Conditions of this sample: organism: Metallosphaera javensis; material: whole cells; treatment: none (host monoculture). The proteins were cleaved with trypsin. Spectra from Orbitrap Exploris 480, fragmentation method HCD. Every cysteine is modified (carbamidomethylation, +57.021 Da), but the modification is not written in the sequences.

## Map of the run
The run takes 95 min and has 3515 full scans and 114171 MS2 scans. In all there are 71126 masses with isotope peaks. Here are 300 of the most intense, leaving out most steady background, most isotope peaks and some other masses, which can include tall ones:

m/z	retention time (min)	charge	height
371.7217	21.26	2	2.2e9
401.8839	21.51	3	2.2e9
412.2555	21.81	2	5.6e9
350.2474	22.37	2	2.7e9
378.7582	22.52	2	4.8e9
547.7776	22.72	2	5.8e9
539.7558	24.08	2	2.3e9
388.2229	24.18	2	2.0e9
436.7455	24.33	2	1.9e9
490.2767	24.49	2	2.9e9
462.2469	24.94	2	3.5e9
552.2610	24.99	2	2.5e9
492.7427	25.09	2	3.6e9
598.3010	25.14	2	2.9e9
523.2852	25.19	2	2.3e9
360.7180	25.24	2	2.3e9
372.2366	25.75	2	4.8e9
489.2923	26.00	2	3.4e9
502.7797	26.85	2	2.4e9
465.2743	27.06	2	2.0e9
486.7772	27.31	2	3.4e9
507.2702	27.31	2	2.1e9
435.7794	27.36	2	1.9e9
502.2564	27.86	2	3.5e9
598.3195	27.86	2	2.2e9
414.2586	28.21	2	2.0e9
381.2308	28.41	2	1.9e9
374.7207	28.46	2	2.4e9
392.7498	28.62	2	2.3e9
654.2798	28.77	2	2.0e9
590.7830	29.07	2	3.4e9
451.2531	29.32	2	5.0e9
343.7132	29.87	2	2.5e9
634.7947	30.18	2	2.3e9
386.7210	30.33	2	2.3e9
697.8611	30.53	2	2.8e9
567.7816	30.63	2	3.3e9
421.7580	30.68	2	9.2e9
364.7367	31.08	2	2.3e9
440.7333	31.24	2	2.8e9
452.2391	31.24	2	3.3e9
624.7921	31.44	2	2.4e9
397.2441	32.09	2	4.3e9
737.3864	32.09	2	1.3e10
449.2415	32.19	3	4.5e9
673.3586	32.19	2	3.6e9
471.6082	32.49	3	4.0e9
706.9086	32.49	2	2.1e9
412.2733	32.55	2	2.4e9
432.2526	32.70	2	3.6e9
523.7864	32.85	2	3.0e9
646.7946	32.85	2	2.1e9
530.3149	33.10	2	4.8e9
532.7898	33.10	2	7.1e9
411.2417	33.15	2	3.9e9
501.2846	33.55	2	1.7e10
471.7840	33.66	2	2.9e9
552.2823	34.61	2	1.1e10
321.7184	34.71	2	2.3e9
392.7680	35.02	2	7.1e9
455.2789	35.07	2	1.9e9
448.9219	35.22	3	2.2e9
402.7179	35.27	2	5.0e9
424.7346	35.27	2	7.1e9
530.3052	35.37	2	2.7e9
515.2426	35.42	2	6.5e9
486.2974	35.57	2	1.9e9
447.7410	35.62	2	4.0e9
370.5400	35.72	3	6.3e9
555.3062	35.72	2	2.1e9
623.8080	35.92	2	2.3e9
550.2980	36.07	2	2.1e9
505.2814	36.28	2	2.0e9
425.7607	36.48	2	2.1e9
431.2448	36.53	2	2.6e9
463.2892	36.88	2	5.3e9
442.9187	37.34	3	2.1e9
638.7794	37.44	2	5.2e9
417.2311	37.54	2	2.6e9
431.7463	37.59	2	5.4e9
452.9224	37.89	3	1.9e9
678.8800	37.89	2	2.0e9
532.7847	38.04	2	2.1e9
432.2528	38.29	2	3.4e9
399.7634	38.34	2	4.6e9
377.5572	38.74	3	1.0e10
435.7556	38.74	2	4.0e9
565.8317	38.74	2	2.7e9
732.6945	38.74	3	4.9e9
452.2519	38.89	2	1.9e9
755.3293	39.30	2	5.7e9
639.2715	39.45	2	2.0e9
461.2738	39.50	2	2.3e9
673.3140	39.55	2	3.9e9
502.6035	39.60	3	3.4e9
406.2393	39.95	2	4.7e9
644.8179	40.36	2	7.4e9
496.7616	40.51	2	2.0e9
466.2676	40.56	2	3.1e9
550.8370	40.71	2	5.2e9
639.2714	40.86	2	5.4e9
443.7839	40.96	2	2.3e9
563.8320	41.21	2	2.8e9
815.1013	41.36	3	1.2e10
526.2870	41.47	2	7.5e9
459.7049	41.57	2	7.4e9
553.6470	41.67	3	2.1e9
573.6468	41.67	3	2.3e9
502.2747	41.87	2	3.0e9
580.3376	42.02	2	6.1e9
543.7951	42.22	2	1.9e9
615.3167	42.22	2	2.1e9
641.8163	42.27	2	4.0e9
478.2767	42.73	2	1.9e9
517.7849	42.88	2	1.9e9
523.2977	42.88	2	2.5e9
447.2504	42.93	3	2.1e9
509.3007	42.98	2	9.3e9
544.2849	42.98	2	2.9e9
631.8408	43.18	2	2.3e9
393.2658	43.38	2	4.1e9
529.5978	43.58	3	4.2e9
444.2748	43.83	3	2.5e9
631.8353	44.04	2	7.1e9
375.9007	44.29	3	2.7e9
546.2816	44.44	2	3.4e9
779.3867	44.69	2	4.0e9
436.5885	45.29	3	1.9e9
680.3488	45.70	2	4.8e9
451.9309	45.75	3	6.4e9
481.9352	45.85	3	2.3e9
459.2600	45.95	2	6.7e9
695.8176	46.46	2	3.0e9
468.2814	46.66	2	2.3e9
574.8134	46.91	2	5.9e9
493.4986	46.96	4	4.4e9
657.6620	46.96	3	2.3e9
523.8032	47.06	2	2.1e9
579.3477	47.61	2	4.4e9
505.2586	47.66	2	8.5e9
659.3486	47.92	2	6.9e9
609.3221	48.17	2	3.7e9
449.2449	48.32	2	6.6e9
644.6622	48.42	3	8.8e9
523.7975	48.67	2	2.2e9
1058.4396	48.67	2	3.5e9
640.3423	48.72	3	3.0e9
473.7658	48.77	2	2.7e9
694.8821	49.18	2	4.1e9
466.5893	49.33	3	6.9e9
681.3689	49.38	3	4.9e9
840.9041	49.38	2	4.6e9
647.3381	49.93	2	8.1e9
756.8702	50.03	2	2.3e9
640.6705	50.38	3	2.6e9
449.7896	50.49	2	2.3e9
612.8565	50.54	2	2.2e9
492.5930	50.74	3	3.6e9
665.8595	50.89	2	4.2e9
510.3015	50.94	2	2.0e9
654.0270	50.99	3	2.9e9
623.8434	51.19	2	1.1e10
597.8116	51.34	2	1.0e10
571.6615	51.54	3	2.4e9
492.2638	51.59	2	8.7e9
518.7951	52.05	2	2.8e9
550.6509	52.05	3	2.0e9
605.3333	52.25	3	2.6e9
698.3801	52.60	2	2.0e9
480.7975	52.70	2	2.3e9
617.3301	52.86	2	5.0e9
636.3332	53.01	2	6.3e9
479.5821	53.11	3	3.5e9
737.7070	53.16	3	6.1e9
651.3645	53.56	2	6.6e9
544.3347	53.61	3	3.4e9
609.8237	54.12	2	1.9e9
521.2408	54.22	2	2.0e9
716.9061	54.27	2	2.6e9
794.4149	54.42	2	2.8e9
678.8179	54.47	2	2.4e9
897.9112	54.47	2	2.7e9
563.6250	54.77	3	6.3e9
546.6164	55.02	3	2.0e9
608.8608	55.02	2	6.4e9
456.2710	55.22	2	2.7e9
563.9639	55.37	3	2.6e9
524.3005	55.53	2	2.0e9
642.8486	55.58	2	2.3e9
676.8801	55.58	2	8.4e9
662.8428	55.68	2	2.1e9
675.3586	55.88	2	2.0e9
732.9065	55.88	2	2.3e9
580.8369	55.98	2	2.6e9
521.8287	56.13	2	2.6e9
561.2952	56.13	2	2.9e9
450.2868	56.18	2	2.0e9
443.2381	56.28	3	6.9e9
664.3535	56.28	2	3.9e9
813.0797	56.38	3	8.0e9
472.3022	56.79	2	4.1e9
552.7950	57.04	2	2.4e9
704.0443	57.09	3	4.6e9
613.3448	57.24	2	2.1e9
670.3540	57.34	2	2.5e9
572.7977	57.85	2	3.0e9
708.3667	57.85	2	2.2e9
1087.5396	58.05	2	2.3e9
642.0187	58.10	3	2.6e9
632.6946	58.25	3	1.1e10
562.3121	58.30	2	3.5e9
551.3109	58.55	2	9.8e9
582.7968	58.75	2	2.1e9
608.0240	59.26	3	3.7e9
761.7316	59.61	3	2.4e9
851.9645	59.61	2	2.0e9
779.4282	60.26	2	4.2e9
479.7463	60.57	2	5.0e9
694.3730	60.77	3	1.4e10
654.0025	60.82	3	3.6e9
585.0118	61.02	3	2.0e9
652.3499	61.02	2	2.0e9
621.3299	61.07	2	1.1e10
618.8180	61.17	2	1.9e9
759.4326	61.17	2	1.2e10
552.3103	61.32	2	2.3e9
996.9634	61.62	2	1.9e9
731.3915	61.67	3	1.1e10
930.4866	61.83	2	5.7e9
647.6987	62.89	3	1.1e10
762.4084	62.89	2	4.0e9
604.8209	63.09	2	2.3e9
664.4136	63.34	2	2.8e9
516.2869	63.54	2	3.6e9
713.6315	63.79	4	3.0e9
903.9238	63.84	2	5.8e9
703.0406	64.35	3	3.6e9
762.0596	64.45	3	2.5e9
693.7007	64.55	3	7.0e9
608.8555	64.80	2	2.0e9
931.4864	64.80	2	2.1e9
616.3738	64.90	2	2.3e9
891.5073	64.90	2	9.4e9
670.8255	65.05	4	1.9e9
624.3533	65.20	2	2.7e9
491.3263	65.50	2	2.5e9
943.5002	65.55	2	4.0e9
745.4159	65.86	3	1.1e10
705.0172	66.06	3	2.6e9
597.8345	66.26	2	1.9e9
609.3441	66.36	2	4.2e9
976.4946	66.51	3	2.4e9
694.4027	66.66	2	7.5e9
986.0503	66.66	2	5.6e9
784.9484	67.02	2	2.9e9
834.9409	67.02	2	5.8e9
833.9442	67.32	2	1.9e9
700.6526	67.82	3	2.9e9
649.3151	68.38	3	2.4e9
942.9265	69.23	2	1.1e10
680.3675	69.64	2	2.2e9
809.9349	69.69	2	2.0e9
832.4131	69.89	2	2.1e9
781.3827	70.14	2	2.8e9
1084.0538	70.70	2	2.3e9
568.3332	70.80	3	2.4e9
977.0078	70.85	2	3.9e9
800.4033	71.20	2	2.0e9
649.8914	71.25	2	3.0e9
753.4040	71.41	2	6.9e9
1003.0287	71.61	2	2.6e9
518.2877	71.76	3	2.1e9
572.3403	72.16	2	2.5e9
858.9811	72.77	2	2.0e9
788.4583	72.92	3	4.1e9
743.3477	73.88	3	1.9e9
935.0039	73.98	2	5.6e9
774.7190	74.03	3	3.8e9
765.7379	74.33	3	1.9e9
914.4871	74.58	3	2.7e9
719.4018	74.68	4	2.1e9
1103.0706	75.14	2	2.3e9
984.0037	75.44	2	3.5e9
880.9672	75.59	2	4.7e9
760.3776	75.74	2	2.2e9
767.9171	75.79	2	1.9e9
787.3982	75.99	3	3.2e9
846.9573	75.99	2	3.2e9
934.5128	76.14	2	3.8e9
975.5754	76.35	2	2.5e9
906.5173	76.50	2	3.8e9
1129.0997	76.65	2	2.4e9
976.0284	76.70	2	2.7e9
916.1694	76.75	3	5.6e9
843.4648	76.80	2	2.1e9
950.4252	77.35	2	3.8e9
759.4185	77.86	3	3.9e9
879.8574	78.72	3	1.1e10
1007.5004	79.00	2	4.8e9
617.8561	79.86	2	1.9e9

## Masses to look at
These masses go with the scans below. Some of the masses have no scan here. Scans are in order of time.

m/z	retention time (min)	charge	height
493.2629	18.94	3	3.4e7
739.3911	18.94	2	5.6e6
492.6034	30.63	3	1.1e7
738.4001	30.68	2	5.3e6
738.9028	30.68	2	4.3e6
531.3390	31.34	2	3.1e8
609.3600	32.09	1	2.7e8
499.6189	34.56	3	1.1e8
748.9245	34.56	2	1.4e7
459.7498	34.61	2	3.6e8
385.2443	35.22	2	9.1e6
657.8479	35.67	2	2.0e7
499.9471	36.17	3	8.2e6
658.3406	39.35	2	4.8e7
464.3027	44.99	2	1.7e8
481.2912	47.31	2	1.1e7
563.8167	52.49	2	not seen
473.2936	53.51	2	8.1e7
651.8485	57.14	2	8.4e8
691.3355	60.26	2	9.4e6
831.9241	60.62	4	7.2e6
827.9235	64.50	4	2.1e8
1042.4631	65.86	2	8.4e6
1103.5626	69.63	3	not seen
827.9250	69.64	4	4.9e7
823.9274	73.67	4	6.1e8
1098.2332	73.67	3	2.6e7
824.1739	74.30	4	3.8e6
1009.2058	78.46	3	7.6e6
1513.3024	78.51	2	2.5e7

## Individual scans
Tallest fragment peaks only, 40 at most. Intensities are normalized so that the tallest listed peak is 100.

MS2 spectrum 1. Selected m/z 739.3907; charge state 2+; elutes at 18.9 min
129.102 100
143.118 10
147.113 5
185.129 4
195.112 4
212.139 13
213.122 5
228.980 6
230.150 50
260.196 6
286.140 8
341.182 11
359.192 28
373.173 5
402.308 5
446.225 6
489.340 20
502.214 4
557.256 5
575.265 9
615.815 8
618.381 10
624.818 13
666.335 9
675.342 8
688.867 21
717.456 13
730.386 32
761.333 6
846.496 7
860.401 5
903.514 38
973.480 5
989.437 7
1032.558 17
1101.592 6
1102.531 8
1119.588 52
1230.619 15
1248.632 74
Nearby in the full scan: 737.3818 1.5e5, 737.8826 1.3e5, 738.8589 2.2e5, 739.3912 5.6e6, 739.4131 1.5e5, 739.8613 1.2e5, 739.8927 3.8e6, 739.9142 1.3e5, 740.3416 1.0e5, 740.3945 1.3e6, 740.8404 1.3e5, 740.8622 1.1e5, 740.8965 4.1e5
Peaks accounted for: y1 (147.11), y2 (260.20), y3 (402.31), y4 (489.34), y5 (618.38), y6 (717.46), y7 (846.50), y8 (903.51), y9 (1032.56), y10 (1119.59), y11 (1248.63), y11^2+ (624.82), y12^2+ (688.87), b2 (230.15), b3 (359.19), b4 (446.23), b5 (575.27), b7 (761.33), b8 (860.40), b9 (989.44), b12^2+ (666.34), y1-18 (129.10), y11-18 (1230.62), y11-18^2+ (615.82), b2-18 (212.14), b2-17 (213.12), b3-18 (341.18), b5-18 (557.26), precursor-18^2+ (730.39), internal GEV (286.14)
First choice: TKESEGEVESK(me)LK [strong]

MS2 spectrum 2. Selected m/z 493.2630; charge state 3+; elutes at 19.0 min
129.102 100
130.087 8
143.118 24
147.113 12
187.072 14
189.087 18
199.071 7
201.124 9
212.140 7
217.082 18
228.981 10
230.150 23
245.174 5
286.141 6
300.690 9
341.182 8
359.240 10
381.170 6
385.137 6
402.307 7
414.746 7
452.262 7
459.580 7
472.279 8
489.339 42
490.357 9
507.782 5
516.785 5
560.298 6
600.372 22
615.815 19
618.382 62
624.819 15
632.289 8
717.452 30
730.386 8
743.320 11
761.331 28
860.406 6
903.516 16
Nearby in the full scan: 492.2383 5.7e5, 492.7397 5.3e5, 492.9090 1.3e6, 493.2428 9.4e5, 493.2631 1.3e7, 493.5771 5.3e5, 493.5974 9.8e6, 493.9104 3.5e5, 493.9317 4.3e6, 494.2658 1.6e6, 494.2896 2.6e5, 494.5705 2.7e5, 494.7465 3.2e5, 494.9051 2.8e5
The same neutral mass as scan 1, in a different charge state and at about the same time. The peaks in common include scan 1's b8, y1, y3, y4, y5, y6, y8 and y11^2+.
Peaks accounted for: y1 (147.11), y3 (402.31), y4 (489.34), y4^2+ (245.17), y5 (618.38), y6 (717.45), y8 (903.52), y8^2+ (452.26), y9^2+ (516.79), y10^2+ (560.30), y11^2+ (624.82), y12^3+ (459.58), b2 (230.15), b6 (632.29), b7 (761.33), b7^2+ (381.17), b8 (860.41), y1-18 (129.10), y1-17 (130.09), y5-18 (600.37), y5-18^2+ (300.69), y7-18^2+ (414.75), y9-18^2+ (507.78), y11-18^2+ (615.82), b2-18 (212.14), b3-18 (341.18), b7-18 (743.32), internal EG (187.07), internal ES-28 (189.09), internal ES-18 (199.07), internal ES (217.08), internal GEV (286.14), internal ESK(me)L (472.28)
First choice: TKESEGEVESK(me)LK [strong]

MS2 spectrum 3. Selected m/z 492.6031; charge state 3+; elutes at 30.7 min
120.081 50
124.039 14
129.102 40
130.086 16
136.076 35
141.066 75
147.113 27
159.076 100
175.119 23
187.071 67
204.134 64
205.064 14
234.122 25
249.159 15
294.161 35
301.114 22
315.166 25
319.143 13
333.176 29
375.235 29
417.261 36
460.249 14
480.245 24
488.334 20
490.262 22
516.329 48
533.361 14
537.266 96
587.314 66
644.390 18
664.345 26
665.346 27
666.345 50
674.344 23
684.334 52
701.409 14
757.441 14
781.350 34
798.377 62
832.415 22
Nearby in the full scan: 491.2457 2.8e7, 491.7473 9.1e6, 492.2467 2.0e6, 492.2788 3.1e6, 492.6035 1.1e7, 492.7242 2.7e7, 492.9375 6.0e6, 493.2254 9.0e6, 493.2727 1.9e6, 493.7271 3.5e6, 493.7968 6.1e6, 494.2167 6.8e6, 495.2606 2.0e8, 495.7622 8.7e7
Peaks accounted for: y1 (175.12), y3 (375.24), y4 (490.26), y5 (587.31), y5^2+ (294.16), y6 (674.34), y8 (832.42), b3 (417.26), b4 (516.33), b5 (644.39), b6 (701.41), a4 (488.33), Imm-F (120.08)
First choice: RIFVQGTSPDSIR [very strong]

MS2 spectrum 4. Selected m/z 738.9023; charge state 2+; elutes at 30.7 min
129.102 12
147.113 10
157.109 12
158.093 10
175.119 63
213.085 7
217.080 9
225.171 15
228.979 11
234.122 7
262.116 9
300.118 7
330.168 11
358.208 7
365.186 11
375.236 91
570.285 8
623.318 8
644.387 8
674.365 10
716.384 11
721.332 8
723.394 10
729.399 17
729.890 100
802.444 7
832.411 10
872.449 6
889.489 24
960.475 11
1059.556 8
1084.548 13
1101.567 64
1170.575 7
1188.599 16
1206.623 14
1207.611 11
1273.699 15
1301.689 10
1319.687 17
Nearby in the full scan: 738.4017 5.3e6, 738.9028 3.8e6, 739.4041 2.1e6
Peaks accounted for: y1 (175.12), y3 (375.24), y8 (832.41), y9 (960.48), y10 (1059.56), y11 (1206.62), y12 (1319.69), b5 (644.39), b7 (802.44), b8 (889.49), b10 (1101.57), b11 (1188.60), b12 (1301.69), y1-18 (157.11), y1-17 (158.09), y3-17 (358.21), y5-17 (570.29), b8-17 (872.45), b10-17 (1084.55), b11-18 (1170.58), precursor-18^2+ (729.40), precursor-17^2+ (729.89), internal PD (213.09), internal SPD (300.12)
First choice: RIFVQGTSPDSIR selected as M+1 [very strong]

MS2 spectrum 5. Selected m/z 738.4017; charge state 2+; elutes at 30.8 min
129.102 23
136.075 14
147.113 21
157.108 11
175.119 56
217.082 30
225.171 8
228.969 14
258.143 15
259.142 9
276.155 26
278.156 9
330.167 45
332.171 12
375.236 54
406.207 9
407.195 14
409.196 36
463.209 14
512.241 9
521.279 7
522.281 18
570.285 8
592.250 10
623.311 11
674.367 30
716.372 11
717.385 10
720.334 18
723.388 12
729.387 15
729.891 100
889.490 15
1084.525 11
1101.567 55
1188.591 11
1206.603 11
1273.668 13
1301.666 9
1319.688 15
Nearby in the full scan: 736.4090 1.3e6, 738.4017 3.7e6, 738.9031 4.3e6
Peaks accounted for: y1 (175.12), y3 (375.24), y11 (1206.60), y12 (1319.69), b8 (889.49), b10 (1101.57), b11 (1188.59), b12 (1301.67), y1-18 (157.11), y5-17 (570.29), y10-18^2+ (521.28), b10-17 (1084.53), precursor-18^2+ (729.39), precursor-17^2+ (729.89)
First choice: RIFVQGTSPDSIR [very strong]

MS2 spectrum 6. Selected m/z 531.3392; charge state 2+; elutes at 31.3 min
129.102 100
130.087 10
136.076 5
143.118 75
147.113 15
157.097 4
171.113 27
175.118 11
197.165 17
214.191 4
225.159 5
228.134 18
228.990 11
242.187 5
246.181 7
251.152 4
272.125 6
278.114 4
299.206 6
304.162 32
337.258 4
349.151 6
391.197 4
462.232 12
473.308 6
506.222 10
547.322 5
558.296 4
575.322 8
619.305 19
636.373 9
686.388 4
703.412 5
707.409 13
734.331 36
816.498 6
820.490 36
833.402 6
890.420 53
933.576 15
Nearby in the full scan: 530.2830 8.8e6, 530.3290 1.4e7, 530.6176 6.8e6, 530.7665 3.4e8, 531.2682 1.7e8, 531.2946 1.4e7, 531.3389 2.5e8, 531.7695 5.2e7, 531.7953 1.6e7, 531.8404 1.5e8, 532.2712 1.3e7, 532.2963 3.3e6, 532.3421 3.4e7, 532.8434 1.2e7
Peaks accounted for: y1 (147.11), y2 (246.18), y4 (473.31), y5 (636.37), y6 (707.41), y7 (820.49), y8 (933.58), b2 (242.19), b6 (703.41), b7 (816.50), y1-18 (129.10), y1-17 (130.09), b2-17 (225.16), b3-18 (337.26), b6-17 (686.39), a2 (214.19), internal AYN (349.15), internal YNI (391.20), internal LAYN (462.23), Imm-Y (136.08)
First choice: KILAYNIVK [very strong]
Another precursor seems to contribute: AVGVDLSDER [z=2] - b2 (171.11), y1 (175.12), b3 (228.13), y2 (304.16), y4 (506.22), y5 (619.31), y6 (734.33), y7 (833.40), y8 (890.42)

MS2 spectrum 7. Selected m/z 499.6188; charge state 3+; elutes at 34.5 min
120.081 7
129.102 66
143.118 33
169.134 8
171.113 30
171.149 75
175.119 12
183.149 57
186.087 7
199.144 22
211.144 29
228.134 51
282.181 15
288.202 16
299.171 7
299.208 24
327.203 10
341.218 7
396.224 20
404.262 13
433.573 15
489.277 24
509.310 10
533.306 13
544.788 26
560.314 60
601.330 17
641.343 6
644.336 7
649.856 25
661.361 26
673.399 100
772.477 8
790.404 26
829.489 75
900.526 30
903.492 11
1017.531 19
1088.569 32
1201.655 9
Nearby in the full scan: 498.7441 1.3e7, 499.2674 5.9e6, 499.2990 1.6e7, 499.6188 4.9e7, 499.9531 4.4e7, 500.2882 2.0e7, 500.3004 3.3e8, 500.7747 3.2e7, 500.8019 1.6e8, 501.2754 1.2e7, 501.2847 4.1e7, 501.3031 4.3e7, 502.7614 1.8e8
Peaks accounted for: y3 (404.26), y4 (533.31), y5 (661.36), y6 (790.40), y7 (903.49), y8 (1017.53), y9 (1088.57), y9^2+ (544.79), y10 (1201.66), y10^2+ (601.33), y11^2+ (649.86), y11^3+ (433.57), b2 (199.14), y1-18 (129.10), y5-17 (644.34), y11-17^2+ (641.34), a2 (171.15), internal PLA (282.18), internal LAN (299.17), internal PLAN (396.22), internal PLANL (509.31)
First choice: VVPLANLEQETRK [very strong]
Another precursor seems to contribute: VAGVLASVGAR [z=2] - b2 (171.11), y1 (175.12), b3 (228.13), b4 (327.20), y5 (489.28), y6 (560.31), y7 (673.40), y9 (829.49), y10 (900.53)

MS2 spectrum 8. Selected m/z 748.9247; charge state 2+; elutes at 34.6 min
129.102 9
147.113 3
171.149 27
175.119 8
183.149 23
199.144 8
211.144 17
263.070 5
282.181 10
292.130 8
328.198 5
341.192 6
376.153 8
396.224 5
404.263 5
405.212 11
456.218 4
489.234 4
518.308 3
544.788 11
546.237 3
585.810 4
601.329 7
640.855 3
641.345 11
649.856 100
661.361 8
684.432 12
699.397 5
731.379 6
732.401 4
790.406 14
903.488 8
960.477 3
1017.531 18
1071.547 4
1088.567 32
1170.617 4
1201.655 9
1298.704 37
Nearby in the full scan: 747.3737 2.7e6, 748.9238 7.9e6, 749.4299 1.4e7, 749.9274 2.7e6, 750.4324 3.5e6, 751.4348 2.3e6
Same neutral mass as scan 7, in a different charge state and at about the same time. The peaks in common include scan 7's y6, y7, y8, y9, y9^2+, y10, y10^2+ and y11^2+.
Peaks accounted for: y1 (147.11), y3 (404.26), y5 (661.36), y6 (790.41), y7 (903.49), y8 (1017.53), y9 (1088.57), y9^2+ (544.79), y10 (1201.66), y10^2+ (601.33), y11 (1298.70), y11^2+ (649.86), y12^2+ (699.40), b2 (199.14), y1-18 (129.10), y9-17 (1071.55), y11-18^2+ (640.86), y11-17^2+ (641.35), a2 (171.15), internal PL-28 (183.15), internal PL (211.14), internal PLA (282.18), internal PLAN (396.22)
First choice: VVPLANLEQETRK [very strong]

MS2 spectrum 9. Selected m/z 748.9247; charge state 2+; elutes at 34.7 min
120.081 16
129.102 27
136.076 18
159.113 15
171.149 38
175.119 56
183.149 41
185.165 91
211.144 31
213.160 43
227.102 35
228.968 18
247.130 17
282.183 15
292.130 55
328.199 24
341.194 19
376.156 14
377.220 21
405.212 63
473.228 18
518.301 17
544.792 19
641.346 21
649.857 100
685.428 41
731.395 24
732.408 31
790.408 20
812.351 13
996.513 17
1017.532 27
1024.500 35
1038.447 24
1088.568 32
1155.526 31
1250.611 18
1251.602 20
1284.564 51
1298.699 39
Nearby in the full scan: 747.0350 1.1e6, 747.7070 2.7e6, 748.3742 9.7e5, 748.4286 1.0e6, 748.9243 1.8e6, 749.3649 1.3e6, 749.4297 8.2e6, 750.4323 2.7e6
Same precursor as scan 8 and at about the same time. Shared peaks include scan 8's y6, y8, y9, y9^2+, y11 and y11^2+.
Peaks accounted for: y6 (790.41), y8 (1017.53), y9 (1088.57), y9^2+ (544.79), y11 (1298.70), y11^2+ (649.86), y1-18 (129.10), y11-17^2+ (641.35), a2 (171.15), internal PLA (282.18)
First choice: VVPLANLEQETRK [strong]

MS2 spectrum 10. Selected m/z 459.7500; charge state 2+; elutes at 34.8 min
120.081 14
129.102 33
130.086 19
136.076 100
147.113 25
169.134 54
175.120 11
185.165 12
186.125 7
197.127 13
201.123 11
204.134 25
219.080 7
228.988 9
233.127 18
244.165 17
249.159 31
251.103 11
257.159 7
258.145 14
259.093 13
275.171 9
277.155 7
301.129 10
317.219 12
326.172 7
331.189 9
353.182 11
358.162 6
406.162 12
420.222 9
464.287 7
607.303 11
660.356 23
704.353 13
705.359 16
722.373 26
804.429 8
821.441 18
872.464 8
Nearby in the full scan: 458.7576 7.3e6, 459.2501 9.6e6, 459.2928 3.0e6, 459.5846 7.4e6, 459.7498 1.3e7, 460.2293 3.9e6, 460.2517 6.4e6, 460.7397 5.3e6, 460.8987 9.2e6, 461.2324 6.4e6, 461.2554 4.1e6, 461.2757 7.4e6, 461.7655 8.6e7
Peaks accounted for: y1 (147.11), y2 (204.13), y3 (317.22), y4 (464.29), y6 (722.37), y7 (821.44), b2 (197.13), b3 (326.17), y1-18 (129.10), y1-17 (130.09), y2-18 (186.13), a2 (169.13), internal VEE (358.16), internal EEF (406.16), Imm-F (120.08)
First choice: PVEEFLGK [very strong]

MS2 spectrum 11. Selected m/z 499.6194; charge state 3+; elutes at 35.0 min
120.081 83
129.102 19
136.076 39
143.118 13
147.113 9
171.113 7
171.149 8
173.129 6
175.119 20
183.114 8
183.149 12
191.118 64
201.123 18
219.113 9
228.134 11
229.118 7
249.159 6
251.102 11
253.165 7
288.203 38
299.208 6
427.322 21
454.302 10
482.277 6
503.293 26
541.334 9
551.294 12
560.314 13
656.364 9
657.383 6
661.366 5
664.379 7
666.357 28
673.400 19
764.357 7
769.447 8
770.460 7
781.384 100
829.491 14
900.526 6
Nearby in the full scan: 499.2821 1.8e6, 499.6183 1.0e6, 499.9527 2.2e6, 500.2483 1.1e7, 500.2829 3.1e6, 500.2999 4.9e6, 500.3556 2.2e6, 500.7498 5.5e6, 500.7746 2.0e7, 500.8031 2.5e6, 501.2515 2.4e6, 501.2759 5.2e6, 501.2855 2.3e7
Peaks accounted for: y1 (147.11), y5 (661.37), y1-18 (129.10), a2 (171.15)
First choice: VVPLANLEQETRK [weak]
Another precursor seems to contribute: VAGVLASVGAR [z=2] - b2 (171.11), y1 (175.12), b3 (228.13), y6 (560.31), y7 (673.40), y9 (829.49), y10 (900.53)

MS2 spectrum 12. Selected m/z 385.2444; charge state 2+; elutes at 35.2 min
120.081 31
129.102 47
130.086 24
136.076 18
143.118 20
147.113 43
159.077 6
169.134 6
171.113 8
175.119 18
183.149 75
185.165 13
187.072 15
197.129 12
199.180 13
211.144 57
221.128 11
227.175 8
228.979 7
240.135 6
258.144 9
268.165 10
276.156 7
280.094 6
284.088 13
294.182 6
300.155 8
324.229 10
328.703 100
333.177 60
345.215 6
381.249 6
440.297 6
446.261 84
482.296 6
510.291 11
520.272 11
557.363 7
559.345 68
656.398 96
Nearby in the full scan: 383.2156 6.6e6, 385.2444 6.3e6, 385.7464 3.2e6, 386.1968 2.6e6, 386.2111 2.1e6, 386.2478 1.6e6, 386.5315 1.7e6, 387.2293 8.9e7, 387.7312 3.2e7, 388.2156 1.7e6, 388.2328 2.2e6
Peaks accounted for: y1 (147.11), y2 (276.16), y3 (333.18), y4 (446.26), y5 (559.35), y6 (656.40), y6^2+ (328.70), b2 (211.14), b3 (324.23), y1-18 (129.10), y1-17 (130.09), y2-18 (258.14), a2 (183.15), internal IG-28 (143.12), internal GE-28 (159.08), internal IG (171.11), internal GE (187.07), internal LI-28 (199.18), internal LI (227.18), internal IGE (300.16), internal PLIG (381.25), internal PLIGE (510.29)
First choice: IPLIGEK [very strong]

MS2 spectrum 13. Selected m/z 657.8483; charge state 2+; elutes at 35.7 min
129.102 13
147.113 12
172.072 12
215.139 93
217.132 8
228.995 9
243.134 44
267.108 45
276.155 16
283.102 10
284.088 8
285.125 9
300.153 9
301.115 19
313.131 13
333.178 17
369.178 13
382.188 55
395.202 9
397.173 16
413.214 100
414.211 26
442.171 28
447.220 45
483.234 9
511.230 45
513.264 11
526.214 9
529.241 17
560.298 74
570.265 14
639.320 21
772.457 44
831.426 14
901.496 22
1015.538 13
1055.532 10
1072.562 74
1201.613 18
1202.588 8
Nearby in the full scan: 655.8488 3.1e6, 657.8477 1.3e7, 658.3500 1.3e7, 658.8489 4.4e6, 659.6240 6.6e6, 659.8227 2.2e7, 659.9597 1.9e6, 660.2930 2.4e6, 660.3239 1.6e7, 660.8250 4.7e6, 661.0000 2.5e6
Peaks accounted for: y1 (147.11), y2 (276.16), y3 (333.18), y4 (447.22), y5 (560.30), y7 (772.46), y8 (901.50), y9 (1015.54), y10 (1072.56), y11 (1201.61), b2 (243.13), b3 (300.15), y1-18 (129.10), y10-17 (1055.53), b4-17 (397.17), b5-17 (526.21), a2 (215.14), internal GN (172.07), internal EGN-18 (283.10), internal EGN (301.12)
First choice: LEGNELVINGEK [very strong]

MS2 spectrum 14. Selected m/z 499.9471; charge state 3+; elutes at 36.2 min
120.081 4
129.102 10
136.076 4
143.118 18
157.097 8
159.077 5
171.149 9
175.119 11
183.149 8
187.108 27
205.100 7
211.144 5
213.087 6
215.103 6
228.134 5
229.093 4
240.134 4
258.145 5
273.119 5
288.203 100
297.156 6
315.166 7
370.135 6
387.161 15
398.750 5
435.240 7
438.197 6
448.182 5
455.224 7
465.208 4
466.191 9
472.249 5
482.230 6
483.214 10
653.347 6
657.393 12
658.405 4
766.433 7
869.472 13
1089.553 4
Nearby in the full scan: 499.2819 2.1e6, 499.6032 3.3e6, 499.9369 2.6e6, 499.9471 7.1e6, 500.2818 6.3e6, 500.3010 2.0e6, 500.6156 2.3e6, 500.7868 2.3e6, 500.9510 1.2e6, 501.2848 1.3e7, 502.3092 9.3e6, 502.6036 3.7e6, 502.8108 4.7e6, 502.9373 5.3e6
Peaks accounted for: y9 (1089.55), y1-18 (129.10), y4-18^2+ (258.15), a2 (171.15)
First choice: VVPLAN(deam)LEQETRK [very weak] or VVPLANLEQ(deam)ETRK [very weak]

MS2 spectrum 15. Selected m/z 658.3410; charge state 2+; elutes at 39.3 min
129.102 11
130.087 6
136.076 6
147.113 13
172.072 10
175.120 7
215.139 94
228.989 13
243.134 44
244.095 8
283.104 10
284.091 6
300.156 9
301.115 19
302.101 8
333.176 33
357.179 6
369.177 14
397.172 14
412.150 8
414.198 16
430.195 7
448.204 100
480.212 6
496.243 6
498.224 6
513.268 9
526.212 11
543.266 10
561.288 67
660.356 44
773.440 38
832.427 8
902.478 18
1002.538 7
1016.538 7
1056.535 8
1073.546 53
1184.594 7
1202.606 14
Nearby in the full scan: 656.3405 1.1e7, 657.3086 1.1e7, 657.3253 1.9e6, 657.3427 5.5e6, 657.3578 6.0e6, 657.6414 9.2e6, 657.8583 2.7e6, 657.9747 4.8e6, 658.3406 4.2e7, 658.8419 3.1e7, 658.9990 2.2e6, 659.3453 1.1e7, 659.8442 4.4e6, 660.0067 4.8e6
Relative to scan 13, the neutral mass is about 0.99 Da heavier. Recurring here: that scan's b2, b3, y1 and y3. Moved by the same mass: that scan's y4 to 448.20, y5 to 561.29, y7 to 773.44, y8 to 902.48, y10 to 1073.55.
Peaks accounted for: y1 (147.11), y3 (333.18), y4 (448.20), y5 (561.29), y6 (660.36), y7 (773.44), y8 (902.48), y10 (1073.55), b2 (243.13), b3 (300.16), b4 (414.20), y1-18 (129.10), y1-17 (130.09), y4-18 (430.20), b4-17 (397.17), b5-17 (526.21), a2 (215.14), internal GN (172.07), internal NE (244.10), internal EGN-18 (283.10), internal EGN (301.12), internal N(deam)GE (302.10), internal NEL (357.18)
First choice: LEGNELVIN(deam)GEK [very strong]

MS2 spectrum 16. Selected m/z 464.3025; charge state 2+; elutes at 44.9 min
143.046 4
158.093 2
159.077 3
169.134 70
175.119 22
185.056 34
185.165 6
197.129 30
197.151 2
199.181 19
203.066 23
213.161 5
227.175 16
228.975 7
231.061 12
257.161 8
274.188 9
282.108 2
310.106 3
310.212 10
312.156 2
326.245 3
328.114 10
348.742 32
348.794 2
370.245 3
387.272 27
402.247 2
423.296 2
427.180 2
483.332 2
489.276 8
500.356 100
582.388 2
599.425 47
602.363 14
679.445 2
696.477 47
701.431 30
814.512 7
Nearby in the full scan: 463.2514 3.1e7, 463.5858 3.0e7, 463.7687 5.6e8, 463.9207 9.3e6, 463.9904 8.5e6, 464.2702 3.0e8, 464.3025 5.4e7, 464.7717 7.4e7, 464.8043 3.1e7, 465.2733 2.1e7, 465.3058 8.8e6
Peaks accounted for: y1 (175.12), y3 (402.25), y4 (489.28), y5 (602.36), y6 (701.43), y7 (814.51), b2 (227.18), b3 (326.25), y1-17 (158.09), a2 (199.18)
First choice: ILVLSNIR [strong]
Another precursor seems to contribute: DDPVLIVR [z=2] - b2 (231.06), y2 (274.19), b3 (328.11), y3 (387.27), b4 (427.18), y4 (500.36), y5 (599.43), y6 (696.48)

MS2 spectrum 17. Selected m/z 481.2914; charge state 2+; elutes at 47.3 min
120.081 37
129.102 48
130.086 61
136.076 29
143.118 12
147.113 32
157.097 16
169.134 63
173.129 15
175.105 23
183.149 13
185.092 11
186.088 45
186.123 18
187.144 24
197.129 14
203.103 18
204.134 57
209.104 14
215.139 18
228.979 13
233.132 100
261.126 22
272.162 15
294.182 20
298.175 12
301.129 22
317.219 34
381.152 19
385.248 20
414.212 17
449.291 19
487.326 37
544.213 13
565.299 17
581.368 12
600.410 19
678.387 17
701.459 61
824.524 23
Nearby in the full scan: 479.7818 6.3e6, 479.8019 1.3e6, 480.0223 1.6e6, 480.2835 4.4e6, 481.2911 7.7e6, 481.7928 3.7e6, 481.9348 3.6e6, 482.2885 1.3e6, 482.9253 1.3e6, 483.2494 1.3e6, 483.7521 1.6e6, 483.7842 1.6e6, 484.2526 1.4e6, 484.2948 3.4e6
Peaks accounted for: y1 (147.11), y2 (204.13), y3 (317.22), y5 (487.33), y6 (600.41), y7 (701.46), b2 (261.13), y1-18 (129.10), y1-17 (130.09), y2-18 (186.12), b2-64 (197.13), b3-64 (298.18), b6-64 (581.37), a2 (233.13), precursor-64^2+ (449.29), internal TIG (272.16), internal ITIG (385.25)
First choice: M(ox)ITIGLIGK [very strong]

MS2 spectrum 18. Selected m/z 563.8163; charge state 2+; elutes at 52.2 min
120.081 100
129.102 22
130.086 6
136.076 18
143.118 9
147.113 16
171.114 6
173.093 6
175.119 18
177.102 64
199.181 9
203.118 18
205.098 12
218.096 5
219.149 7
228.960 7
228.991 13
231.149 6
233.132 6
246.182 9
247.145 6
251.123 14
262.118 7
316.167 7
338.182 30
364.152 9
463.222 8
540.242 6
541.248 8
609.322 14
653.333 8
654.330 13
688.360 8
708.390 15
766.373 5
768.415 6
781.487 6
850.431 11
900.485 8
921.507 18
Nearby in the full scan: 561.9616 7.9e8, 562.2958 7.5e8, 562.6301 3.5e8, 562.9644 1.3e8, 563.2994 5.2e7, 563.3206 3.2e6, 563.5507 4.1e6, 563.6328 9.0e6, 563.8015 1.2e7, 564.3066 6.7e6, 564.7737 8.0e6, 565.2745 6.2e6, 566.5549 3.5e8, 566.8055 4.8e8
Peaks accounted for: no ion series assigned
First choice: unidentified

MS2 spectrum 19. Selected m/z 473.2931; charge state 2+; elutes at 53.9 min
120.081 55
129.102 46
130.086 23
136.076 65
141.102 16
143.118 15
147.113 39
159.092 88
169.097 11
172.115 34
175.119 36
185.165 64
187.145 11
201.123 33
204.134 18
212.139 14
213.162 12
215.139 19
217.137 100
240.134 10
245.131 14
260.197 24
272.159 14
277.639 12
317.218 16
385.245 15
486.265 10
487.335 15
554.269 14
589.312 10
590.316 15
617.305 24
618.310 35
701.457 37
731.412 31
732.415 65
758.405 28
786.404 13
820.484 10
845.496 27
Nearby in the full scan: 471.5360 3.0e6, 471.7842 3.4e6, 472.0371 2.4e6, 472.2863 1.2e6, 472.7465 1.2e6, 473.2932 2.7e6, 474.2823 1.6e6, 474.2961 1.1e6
Against scan 17, the neutral mass is about 16.00 Da lighter. Shared peaks include scan 17's y1, y2, y3 and y7. Shifted by that mass: that scan's b2 to 245.13.
Peaks accounted for: y1 (147.11), y2 (204.13), y3 (317.22), y7 (701.46), b2 (245.13), y1-18 (129.10), y1-17 (130.09), a2 (217.14), internal TIG (272.16), internal ITIG (385.25)
First choice: MITIGLIGK [very strong]

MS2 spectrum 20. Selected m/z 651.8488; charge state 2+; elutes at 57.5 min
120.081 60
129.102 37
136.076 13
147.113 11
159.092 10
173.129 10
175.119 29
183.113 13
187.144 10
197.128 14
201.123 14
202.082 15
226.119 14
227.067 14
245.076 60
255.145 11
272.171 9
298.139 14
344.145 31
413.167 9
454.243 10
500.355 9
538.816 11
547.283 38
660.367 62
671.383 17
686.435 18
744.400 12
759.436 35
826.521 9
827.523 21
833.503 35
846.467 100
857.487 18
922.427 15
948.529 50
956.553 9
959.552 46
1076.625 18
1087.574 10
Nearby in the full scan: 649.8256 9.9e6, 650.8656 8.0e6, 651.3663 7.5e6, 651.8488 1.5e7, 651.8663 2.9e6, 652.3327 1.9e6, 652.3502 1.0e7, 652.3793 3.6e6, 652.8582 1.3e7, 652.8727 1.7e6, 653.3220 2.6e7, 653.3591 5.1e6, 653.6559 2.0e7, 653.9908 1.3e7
Peaks accounted for: y1 (175.12), y2 (272.17), y5 (547.28), y6 (660.37), y7 (759.44), y8 (846.47), y9 (959.55), b2 (245.08), b3 (344.15), y2-17 (255.15), b2-18 (227.07), internal LS-28 (173.13), internal LS-18 (183.11), internal LS (201.12)
First choice: EDVLSVLSSTPR [very strong]

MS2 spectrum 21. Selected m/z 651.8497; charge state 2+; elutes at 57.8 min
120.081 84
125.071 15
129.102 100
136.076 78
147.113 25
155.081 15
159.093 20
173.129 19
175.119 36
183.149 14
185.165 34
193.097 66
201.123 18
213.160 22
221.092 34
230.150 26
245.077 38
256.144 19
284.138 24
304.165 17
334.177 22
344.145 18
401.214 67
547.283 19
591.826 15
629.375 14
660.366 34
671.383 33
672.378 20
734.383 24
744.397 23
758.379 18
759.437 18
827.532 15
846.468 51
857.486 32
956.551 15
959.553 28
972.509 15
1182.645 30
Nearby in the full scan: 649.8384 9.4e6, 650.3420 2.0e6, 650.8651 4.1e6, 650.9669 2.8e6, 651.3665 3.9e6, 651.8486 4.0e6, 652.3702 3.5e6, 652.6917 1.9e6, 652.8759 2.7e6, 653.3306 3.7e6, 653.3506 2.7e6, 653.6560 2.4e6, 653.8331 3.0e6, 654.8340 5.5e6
Same precursor as scan 20 and at about the same time. The peaks in common include that scan's b2, b3, y1, y5, y6, y7, y8 and y9.
Peaks accounted for: y1 (175.12), y5 (547.28), y6 (660.37), y7 (759.44), y8 (846.47), y9 (959.55), b2 (245.08), b3 (344.15)
First choice: EDVLSVLSSTPR [very strong]

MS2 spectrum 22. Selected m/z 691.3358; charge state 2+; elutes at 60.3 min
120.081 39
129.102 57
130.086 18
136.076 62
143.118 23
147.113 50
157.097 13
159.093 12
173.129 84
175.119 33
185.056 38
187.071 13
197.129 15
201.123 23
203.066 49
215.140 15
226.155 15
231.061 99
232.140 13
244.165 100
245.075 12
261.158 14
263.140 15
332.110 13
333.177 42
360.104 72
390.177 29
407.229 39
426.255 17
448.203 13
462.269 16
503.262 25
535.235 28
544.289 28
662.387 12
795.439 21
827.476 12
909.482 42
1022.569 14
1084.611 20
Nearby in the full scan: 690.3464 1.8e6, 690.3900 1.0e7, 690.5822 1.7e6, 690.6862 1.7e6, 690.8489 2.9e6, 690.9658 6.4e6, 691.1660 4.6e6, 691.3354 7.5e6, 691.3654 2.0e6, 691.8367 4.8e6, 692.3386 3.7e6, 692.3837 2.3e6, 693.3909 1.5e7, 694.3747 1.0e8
Peaks accounted for: y1 (147.11), y2 (244.17), y3 (407.23), y6 (795.44), y7 (909.48), y8 (1022.57), b2 (231.06), b3 (360.10), y1-18 (129.10), y1-17 (130.09), y2-18 (226.16), a2 (203.07), a3 (332.11), internal DE (245.08), internal NFQ (390.18), internal INFQ (503.26), Imm-F (120.08), Imm-Y (136.08)
First choice: DDEINFQLYPK [very strong]

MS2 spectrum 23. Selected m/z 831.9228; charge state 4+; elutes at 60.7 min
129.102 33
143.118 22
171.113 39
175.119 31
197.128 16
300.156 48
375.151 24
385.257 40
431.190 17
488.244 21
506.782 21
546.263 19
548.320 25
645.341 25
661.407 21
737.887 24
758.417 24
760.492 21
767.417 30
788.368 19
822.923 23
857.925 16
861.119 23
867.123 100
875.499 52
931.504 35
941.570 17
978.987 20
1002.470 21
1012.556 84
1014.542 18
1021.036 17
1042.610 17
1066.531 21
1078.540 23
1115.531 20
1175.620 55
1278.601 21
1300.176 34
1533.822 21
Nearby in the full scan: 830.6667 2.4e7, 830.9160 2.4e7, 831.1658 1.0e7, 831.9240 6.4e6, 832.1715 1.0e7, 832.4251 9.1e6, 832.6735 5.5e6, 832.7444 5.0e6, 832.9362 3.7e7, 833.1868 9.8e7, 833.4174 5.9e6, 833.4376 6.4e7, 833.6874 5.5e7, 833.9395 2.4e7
Peaks accounted for: y1 (175.12), y8 (931.50), y9 (1078.54), y14^2+ (857.93), y16^2+ (978.99), y9-64 (1014.54)
First choice: IKDISLADQGQAQLEWAELHM(ox)PALM(ox)SIQR [weak]

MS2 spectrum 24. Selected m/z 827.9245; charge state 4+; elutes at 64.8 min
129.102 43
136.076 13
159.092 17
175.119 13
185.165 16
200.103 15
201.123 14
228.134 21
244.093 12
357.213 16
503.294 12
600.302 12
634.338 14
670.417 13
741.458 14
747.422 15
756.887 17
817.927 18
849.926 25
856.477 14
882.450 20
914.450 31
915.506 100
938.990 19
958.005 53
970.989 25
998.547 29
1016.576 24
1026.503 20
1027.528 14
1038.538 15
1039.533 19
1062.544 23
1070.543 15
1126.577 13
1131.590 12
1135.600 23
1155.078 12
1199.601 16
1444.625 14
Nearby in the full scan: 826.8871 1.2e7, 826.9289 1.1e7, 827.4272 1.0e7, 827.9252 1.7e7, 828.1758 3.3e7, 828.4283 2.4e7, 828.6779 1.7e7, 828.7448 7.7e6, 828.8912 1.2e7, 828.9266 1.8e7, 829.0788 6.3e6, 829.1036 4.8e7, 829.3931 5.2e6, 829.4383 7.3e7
Peaks accounted for: y1 (175.12), y4 (503.29), y5 (634.34), y6 (747.42), y8 (915.51), y9 (1062.54), y10 (1199.60), y10^2+ (600.30), y13^2+ (756.89), y14^2+ (849.93), y15^2+ (914.45), y16^2+ (970.99), y18^2+ (1070.54), b3 (357.21), b6 (670.42), b7 (741.46), b8 (856.48), y9-64 (998.55), y10-64 (1135.60), y14-64^2+ (817.93), y15-64^2+ (882.45), y16-64^2+ (938.99), y17-17^2+ (1026.50), y18-64^2+ (1038.54), internal QA (200.10), internal IS (201.12), internal DQ (244.09), Imm-W (159.09)
First choice: IKDISLADQGQAQLEWAELHM(ox)PALMSIQR [very strong]

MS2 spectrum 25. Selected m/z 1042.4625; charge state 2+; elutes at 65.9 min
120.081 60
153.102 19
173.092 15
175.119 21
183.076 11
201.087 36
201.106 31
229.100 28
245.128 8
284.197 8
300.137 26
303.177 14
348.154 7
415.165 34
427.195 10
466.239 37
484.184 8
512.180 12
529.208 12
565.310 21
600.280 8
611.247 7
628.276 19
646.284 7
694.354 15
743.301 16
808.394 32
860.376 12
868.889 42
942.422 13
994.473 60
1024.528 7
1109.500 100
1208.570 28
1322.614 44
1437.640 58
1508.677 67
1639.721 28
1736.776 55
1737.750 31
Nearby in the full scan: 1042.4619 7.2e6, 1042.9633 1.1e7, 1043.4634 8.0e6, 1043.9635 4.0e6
Peaks accounted for: y1 (175.12), y2 (303.18), y3 (466.24), y4 (565.31), y5 (694.35), y6 (808.39), y7 (994.47), y8 (1109.50), y9 (1208.57), y10 (1322.61), y11 (1437.64), y12 (1508.68), y13 (1639.72), y14 (1736.78), y14^2+ (868.89), y15^2+ (942.42), b2 (201.09), b3 (348.15), y14-17^2+ (860.38), b2-18 (183.08), b4-18 (427.20), a2 (173.09), internal PM-28 (201.11), internal PM (229.10), internal FP (245.13), internal PMA (300.14), internal PMAD (415.17), internal PMADN (529.21), internal PMADNV (628.28), Imm-F (120.08)
First choice: EAFPMADNVDWNEVYQR [very strong]

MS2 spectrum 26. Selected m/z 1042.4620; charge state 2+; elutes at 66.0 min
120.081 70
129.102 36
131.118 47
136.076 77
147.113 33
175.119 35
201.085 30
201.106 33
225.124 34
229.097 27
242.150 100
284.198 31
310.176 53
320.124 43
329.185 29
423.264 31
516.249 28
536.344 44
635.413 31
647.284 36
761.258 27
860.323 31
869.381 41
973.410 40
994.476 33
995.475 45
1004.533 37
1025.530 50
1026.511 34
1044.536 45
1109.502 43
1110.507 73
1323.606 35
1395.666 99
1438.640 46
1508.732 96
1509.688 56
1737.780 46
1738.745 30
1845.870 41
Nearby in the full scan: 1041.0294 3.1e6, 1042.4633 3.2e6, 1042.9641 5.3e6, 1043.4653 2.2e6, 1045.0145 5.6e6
Same precursor as scan 25 and at about the same time. Recurring here: scan 25's b2, y1, y7 and y8.
Peaks accounted for: y1 (175.12), y7 (994.48), y8 (1109.50), b2 (201.09), b6 (647.28), Imm-F (120.08), Imm-Y (136.08)
First choice: EAFPMADNVDWNEVYQR [strong]

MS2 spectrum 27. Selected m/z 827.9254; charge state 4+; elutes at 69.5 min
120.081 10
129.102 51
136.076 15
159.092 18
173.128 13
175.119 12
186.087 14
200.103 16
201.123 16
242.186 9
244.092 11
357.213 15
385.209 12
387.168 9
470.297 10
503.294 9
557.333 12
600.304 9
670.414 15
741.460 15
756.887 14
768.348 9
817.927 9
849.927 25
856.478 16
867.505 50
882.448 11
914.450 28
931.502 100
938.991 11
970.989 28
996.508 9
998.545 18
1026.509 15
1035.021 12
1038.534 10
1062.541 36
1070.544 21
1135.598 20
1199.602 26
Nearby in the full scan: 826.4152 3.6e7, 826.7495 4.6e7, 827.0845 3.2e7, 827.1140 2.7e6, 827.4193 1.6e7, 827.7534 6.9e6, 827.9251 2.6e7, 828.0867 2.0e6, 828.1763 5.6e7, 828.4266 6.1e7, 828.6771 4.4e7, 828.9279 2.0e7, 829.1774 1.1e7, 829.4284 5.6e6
The same precursor as scan 24, but 5 min later. A modification may sit on another residue here, which would move the fragments between the two sites. Shared peaks include scan 24's y9, y10, y10^2+, y13^2+, y14^2+, y15^2+, y16^2+ and y18^2+.
Peaks accounted for: y1 (175.12), y4 (503.29), y8 (931.50), y9 (1062.54), y10 (1199.60), y10^2+ (600.30), y13^2+ (756.89), y14^2+ (849.93), y15^2+ (914.45), y16^2+ (970.99), y17^2+ (1035.02), y18^2+ (1070.54), b2 (242.19), b3 (357.21), b4 (470.30), b5 (557.33), b6 (670.41), b8 (856.48), y8-64 (867.51), y9-64 (998.55), y10-64 (1135.60), y14-64^2+ (817.93), y15-64^2+ (882.45), y16-64^2+ (938.99), y17-17^2+ (1026.51), y18-64^2+ (1038.53), internal IS-28 (173.13), internal QG (186.09), internal QA (200.10), internal IS (201.12), internal DQ (244.09), internal EWA (387.17), Imm-W (159.09)
First choice: IKDISLADQGQAQLEWAELHMPALM(ox)SIQR [very strong]

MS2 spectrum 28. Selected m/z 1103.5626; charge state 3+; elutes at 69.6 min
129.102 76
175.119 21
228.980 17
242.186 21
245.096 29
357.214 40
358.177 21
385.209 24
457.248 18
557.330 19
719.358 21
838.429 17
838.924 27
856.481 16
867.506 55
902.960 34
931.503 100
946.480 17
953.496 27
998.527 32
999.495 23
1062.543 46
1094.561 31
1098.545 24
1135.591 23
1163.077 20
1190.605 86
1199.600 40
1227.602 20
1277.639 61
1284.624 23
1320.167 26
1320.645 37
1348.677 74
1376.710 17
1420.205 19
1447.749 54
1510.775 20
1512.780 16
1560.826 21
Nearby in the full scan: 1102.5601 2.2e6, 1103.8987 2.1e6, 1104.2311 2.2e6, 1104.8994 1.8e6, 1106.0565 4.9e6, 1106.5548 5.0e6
Same neutral mass as scan 24, at another charge, but 5 min later. A modification may sit on another residue here, which would move the fragments between the two sites. Shared peaks include that scan's b3, b8, y1, y9 and y10.
Peaks accounted for: y1 (175.12), y8 (931.50), y9 (1062.54), y10 (1199.60), y13 (1512.78), y20^2+ (1163.08), y22^2+ (1284.62), y25^2+ (1420.21), b2 (242.19), b3 (357.21), b5 (557.33), b8 (856.48), y8-64 (867.51), y8-18^2+ (457.25)
First choice: IKDISLADQGQAQLEWAELHMPALM(ox)SIQR [strong]
Another precursor seems to contribute: ETGNPM(ox)IVASPFGGINIEESK [z=2] - y6 (719.36), y9 (946.48), y11 (1190.61), y12 (1277.64), y13 (1348.68), y14 (1447.75), y15 (1560.83)

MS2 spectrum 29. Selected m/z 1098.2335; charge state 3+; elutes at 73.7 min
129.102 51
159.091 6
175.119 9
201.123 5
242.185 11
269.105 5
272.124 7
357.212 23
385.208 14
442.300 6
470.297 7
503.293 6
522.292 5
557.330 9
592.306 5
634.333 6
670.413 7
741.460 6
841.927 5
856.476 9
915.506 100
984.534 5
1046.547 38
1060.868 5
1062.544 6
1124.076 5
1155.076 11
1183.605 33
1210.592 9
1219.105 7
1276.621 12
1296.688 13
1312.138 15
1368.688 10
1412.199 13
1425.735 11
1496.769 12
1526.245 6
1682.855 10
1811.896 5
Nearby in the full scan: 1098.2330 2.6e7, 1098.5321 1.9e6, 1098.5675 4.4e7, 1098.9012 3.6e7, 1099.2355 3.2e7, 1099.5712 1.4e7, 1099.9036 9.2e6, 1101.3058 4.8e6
Compared with scan 28, this peptide measures about 15.99 Da lighter. Shared peaks include scan 28's b2, b3, b5, b8 and y1. Moved by the same mass, divided by the ion's charge: that scan's y8 to 915.51, y9 to 1046.55, y10 to 1183.61, y13 to 1496.77, y20^2+ to 1155.08.
Peaks accounted for: y1 (175.12), y4 (503.29), y5 (634.33), y8 (915.51), y9 (1046.55), y10 (1183.61), y10^2+ (592.31), y11 (1296.69), y12 (1425.74), y13 (1496.77), y14 (1682.86), y14^2+ (841.93), y15 (1811.90), y18^2+ (1062.54), y20^2+ (1155.08), y21^2+ (1219.11), y22^2+ (1276.62), y23^2+ (1312.14), y25^2+ (1412.20), y27^2+ (1526.25), b2 (242.19), b3 (357.21), b4 (470.30), b5 (557.33), b6 (670.41), b8 (856.48), b9 (984.53), b20^2+ (1124.08), y21-17^2+ (1210.59), a4 (442.30), internal IS (201.12), internal HM (269.11), Imm-W (159.09)
First choice: IKDISLADQGQAQLEWAELHMPALMSIQR [very strong]

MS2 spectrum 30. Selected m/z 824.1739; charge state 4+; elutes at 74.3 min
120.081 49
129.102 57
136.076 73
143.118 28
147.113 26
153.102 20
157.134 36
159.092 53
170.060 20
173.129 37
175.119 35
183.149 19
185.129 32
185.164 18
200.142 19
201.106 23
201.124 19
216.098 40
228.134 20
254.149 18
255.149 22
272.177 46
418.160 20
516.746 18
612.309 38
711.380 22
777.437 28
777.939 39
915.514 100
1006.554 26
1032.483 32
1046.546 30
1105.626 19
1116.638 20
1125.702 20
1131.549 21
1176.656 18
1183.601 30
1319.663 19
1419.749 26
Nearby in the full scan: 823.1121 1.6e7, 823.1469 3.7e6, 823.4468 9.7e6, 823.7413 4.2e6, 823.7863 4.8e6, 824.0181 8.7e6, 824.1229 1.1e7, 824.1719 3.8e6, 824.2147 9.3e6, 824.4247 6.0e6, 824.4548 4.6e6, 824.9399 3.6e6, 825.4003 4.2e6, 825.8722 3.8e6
Peaks accounted for: y1 (175.12), y8 (915.51), y9 (1046.55), y10 (1183.60), b12-17^2+ (612.31), Imm-W (159.09)
First choice: IKDISLADQGQAQLEWAELHMPALMSIQR selected as M+1 [very weak] or IKDISLADQ(deam)GQAQLEWAELHMPALMSIQR [very weak] or IKDISLADQGQAQ(deam)LEWAELHMPALMSIQR [very weak] or IKDISLADQGQ(deam)AQLEWAELHMPALMSIQR [very weak]

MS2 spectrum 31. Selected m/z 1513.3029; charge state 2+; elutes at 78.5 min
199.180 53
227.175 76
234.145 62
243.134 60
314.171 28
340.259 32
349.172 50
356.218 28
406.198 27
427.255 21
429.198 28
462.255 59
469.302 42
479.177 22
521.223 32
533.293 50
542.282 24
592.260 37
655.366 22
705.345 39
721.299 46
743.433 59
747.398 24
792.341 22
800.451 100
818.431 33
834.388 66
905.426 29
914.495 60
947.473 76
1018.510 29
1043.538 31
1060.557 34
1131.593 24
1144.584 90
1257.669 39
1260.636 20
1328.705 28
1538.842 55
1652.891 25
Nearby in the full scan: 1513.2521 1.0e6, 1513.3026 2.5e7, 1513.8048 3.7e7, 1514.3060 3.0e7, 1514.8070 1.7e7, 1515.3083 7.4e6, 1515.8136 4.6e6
Peaks accounted for: y2 (234.15), y3 (349.17), y4 (462.26), y5 (533.29), y7 (743.43), y8 (800.45), y9 (914.50), y10 (1043.54), y11 (1144.58), y12 (1257.67), y13 (1328.71), y15 (1538.84), y16 (1652.89), b2 (227.18), b3 (340.26), b4 (469.30), b6 (747.40), b7 (818.43), b8 (947.47), b9 (1060.56), b10 (1131.59), b11 (1260.64), a2 (199.18), internal LE (243.13), internal AEL (314.17), internal ILE (356.22), internal LEY (406.20), internal LAEI (427.26), internal DAEL (429.20), internal EYDA (479.18), internal LEYD (521.22)
First choice: LILEYDAELAEINPLAITENGPLALDSK [very strong]

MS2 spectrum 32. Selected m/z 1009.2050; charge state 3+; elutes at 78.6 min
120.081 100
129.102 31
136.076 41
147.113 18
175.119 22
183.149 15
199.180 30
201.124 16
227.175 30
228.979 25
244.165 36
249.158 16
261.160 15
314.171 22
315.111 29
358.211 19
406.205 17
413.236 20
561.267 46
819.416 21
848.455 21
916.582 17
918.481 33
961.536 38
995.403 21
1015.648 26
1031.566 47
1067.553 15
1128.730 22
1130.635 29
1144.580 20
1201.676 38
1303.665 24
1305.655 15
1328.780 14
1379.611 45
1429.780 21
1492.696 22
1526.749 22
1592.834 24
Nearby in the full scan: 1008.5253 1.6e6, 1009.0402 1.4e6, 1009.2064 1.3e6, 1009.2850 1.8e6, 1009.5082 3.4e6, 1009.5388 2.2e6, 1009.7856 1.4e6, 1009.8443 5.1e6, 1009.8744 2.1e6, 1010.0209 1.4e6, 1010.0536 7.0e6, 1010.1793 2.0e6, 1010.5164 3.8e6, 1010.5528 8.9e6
Peaks accounted for: y1 (147.11), y11 (1144.58), b2 (227.18), y1-18 (129.10), y20-17^2+ (1031.57), a2 (199.18), Imm-Y (136.08)
First choice: LILEYDAELAEINPLAITENGPLALDSK [weak]
Another precursor seems to contribute: IYLAEHTIGSFAFDESGNLLDYVLNPK [z=3] - y2 (244.17), y3 (358.21), y7 (848.46), y8 (961.54), b12 (1303.67)

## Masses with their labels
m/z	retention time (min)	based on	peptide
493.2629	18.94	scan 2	TKESEGEVESK(me)LK
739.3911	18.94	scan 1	TKESEGEVESK(me)LK
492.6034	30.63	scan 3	RIFVQGTSPDSIR
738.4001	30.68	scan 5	RIFVQGTSPDSIR
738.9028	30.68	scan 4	RIFVQGTSPDSIR selected as M+1
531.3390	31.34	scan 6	KILAYNIVK
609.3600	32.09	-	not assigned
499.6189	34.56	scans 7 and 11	VVPLANLEQETRK
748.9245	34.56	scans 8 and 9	VVPLANLEQETRK
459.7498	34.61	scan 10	PVEEFLGK
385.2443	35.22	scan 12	IPLIGEK
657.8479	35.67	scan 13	LEGNELVINGEK
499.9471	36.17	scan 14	VVPLAN(deam)LEQETRK (only a guess)
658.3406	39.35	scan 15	LEGNELVIN(deam)GEK
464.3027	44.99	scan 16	ILVLSNIR
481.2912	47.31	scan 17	M(ox)ITIGLIGK
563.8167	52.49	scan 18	not assigned
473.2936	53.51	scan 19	MITIGLIGK
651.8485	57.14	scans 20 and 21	EDVLSVLSSTPR
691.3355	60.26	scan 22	DDEINFQLYPK
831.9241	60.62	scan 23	IKDISLADQGQAQLEWAELHM(ox)PALM(ox)SIQR (uncertain)
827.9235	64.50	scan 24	IKDISLADQGQAQLEWAELHM(ox)PALMSIQR
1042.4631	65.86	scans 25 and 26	EAFPMADNVDWNEVYQR
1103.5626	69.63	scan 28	IKDISLADQGQAQLEWAELHMPALM(ox)SIQR
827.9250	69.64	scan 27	IKDISLADQGQAQLEWAELHMPALM(ox)SIQR
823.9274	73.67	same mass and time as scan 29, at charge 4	IKDISLADQGQAQLEWAELHMPALMSIQR
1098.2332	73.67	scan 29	IKDISLADQGQAQLEWAELHMPALMSIQR
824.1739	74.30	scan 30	IKDISLADQGQAQLEWAELHMPALMSIQR selected as M+1 (only a guess)
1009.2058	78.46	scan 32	LILEYDAELAEINPLAITENGPLALDSK (uncertain)
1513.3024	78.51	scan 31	LILEYDAELAEINPLAITENGPLALDSK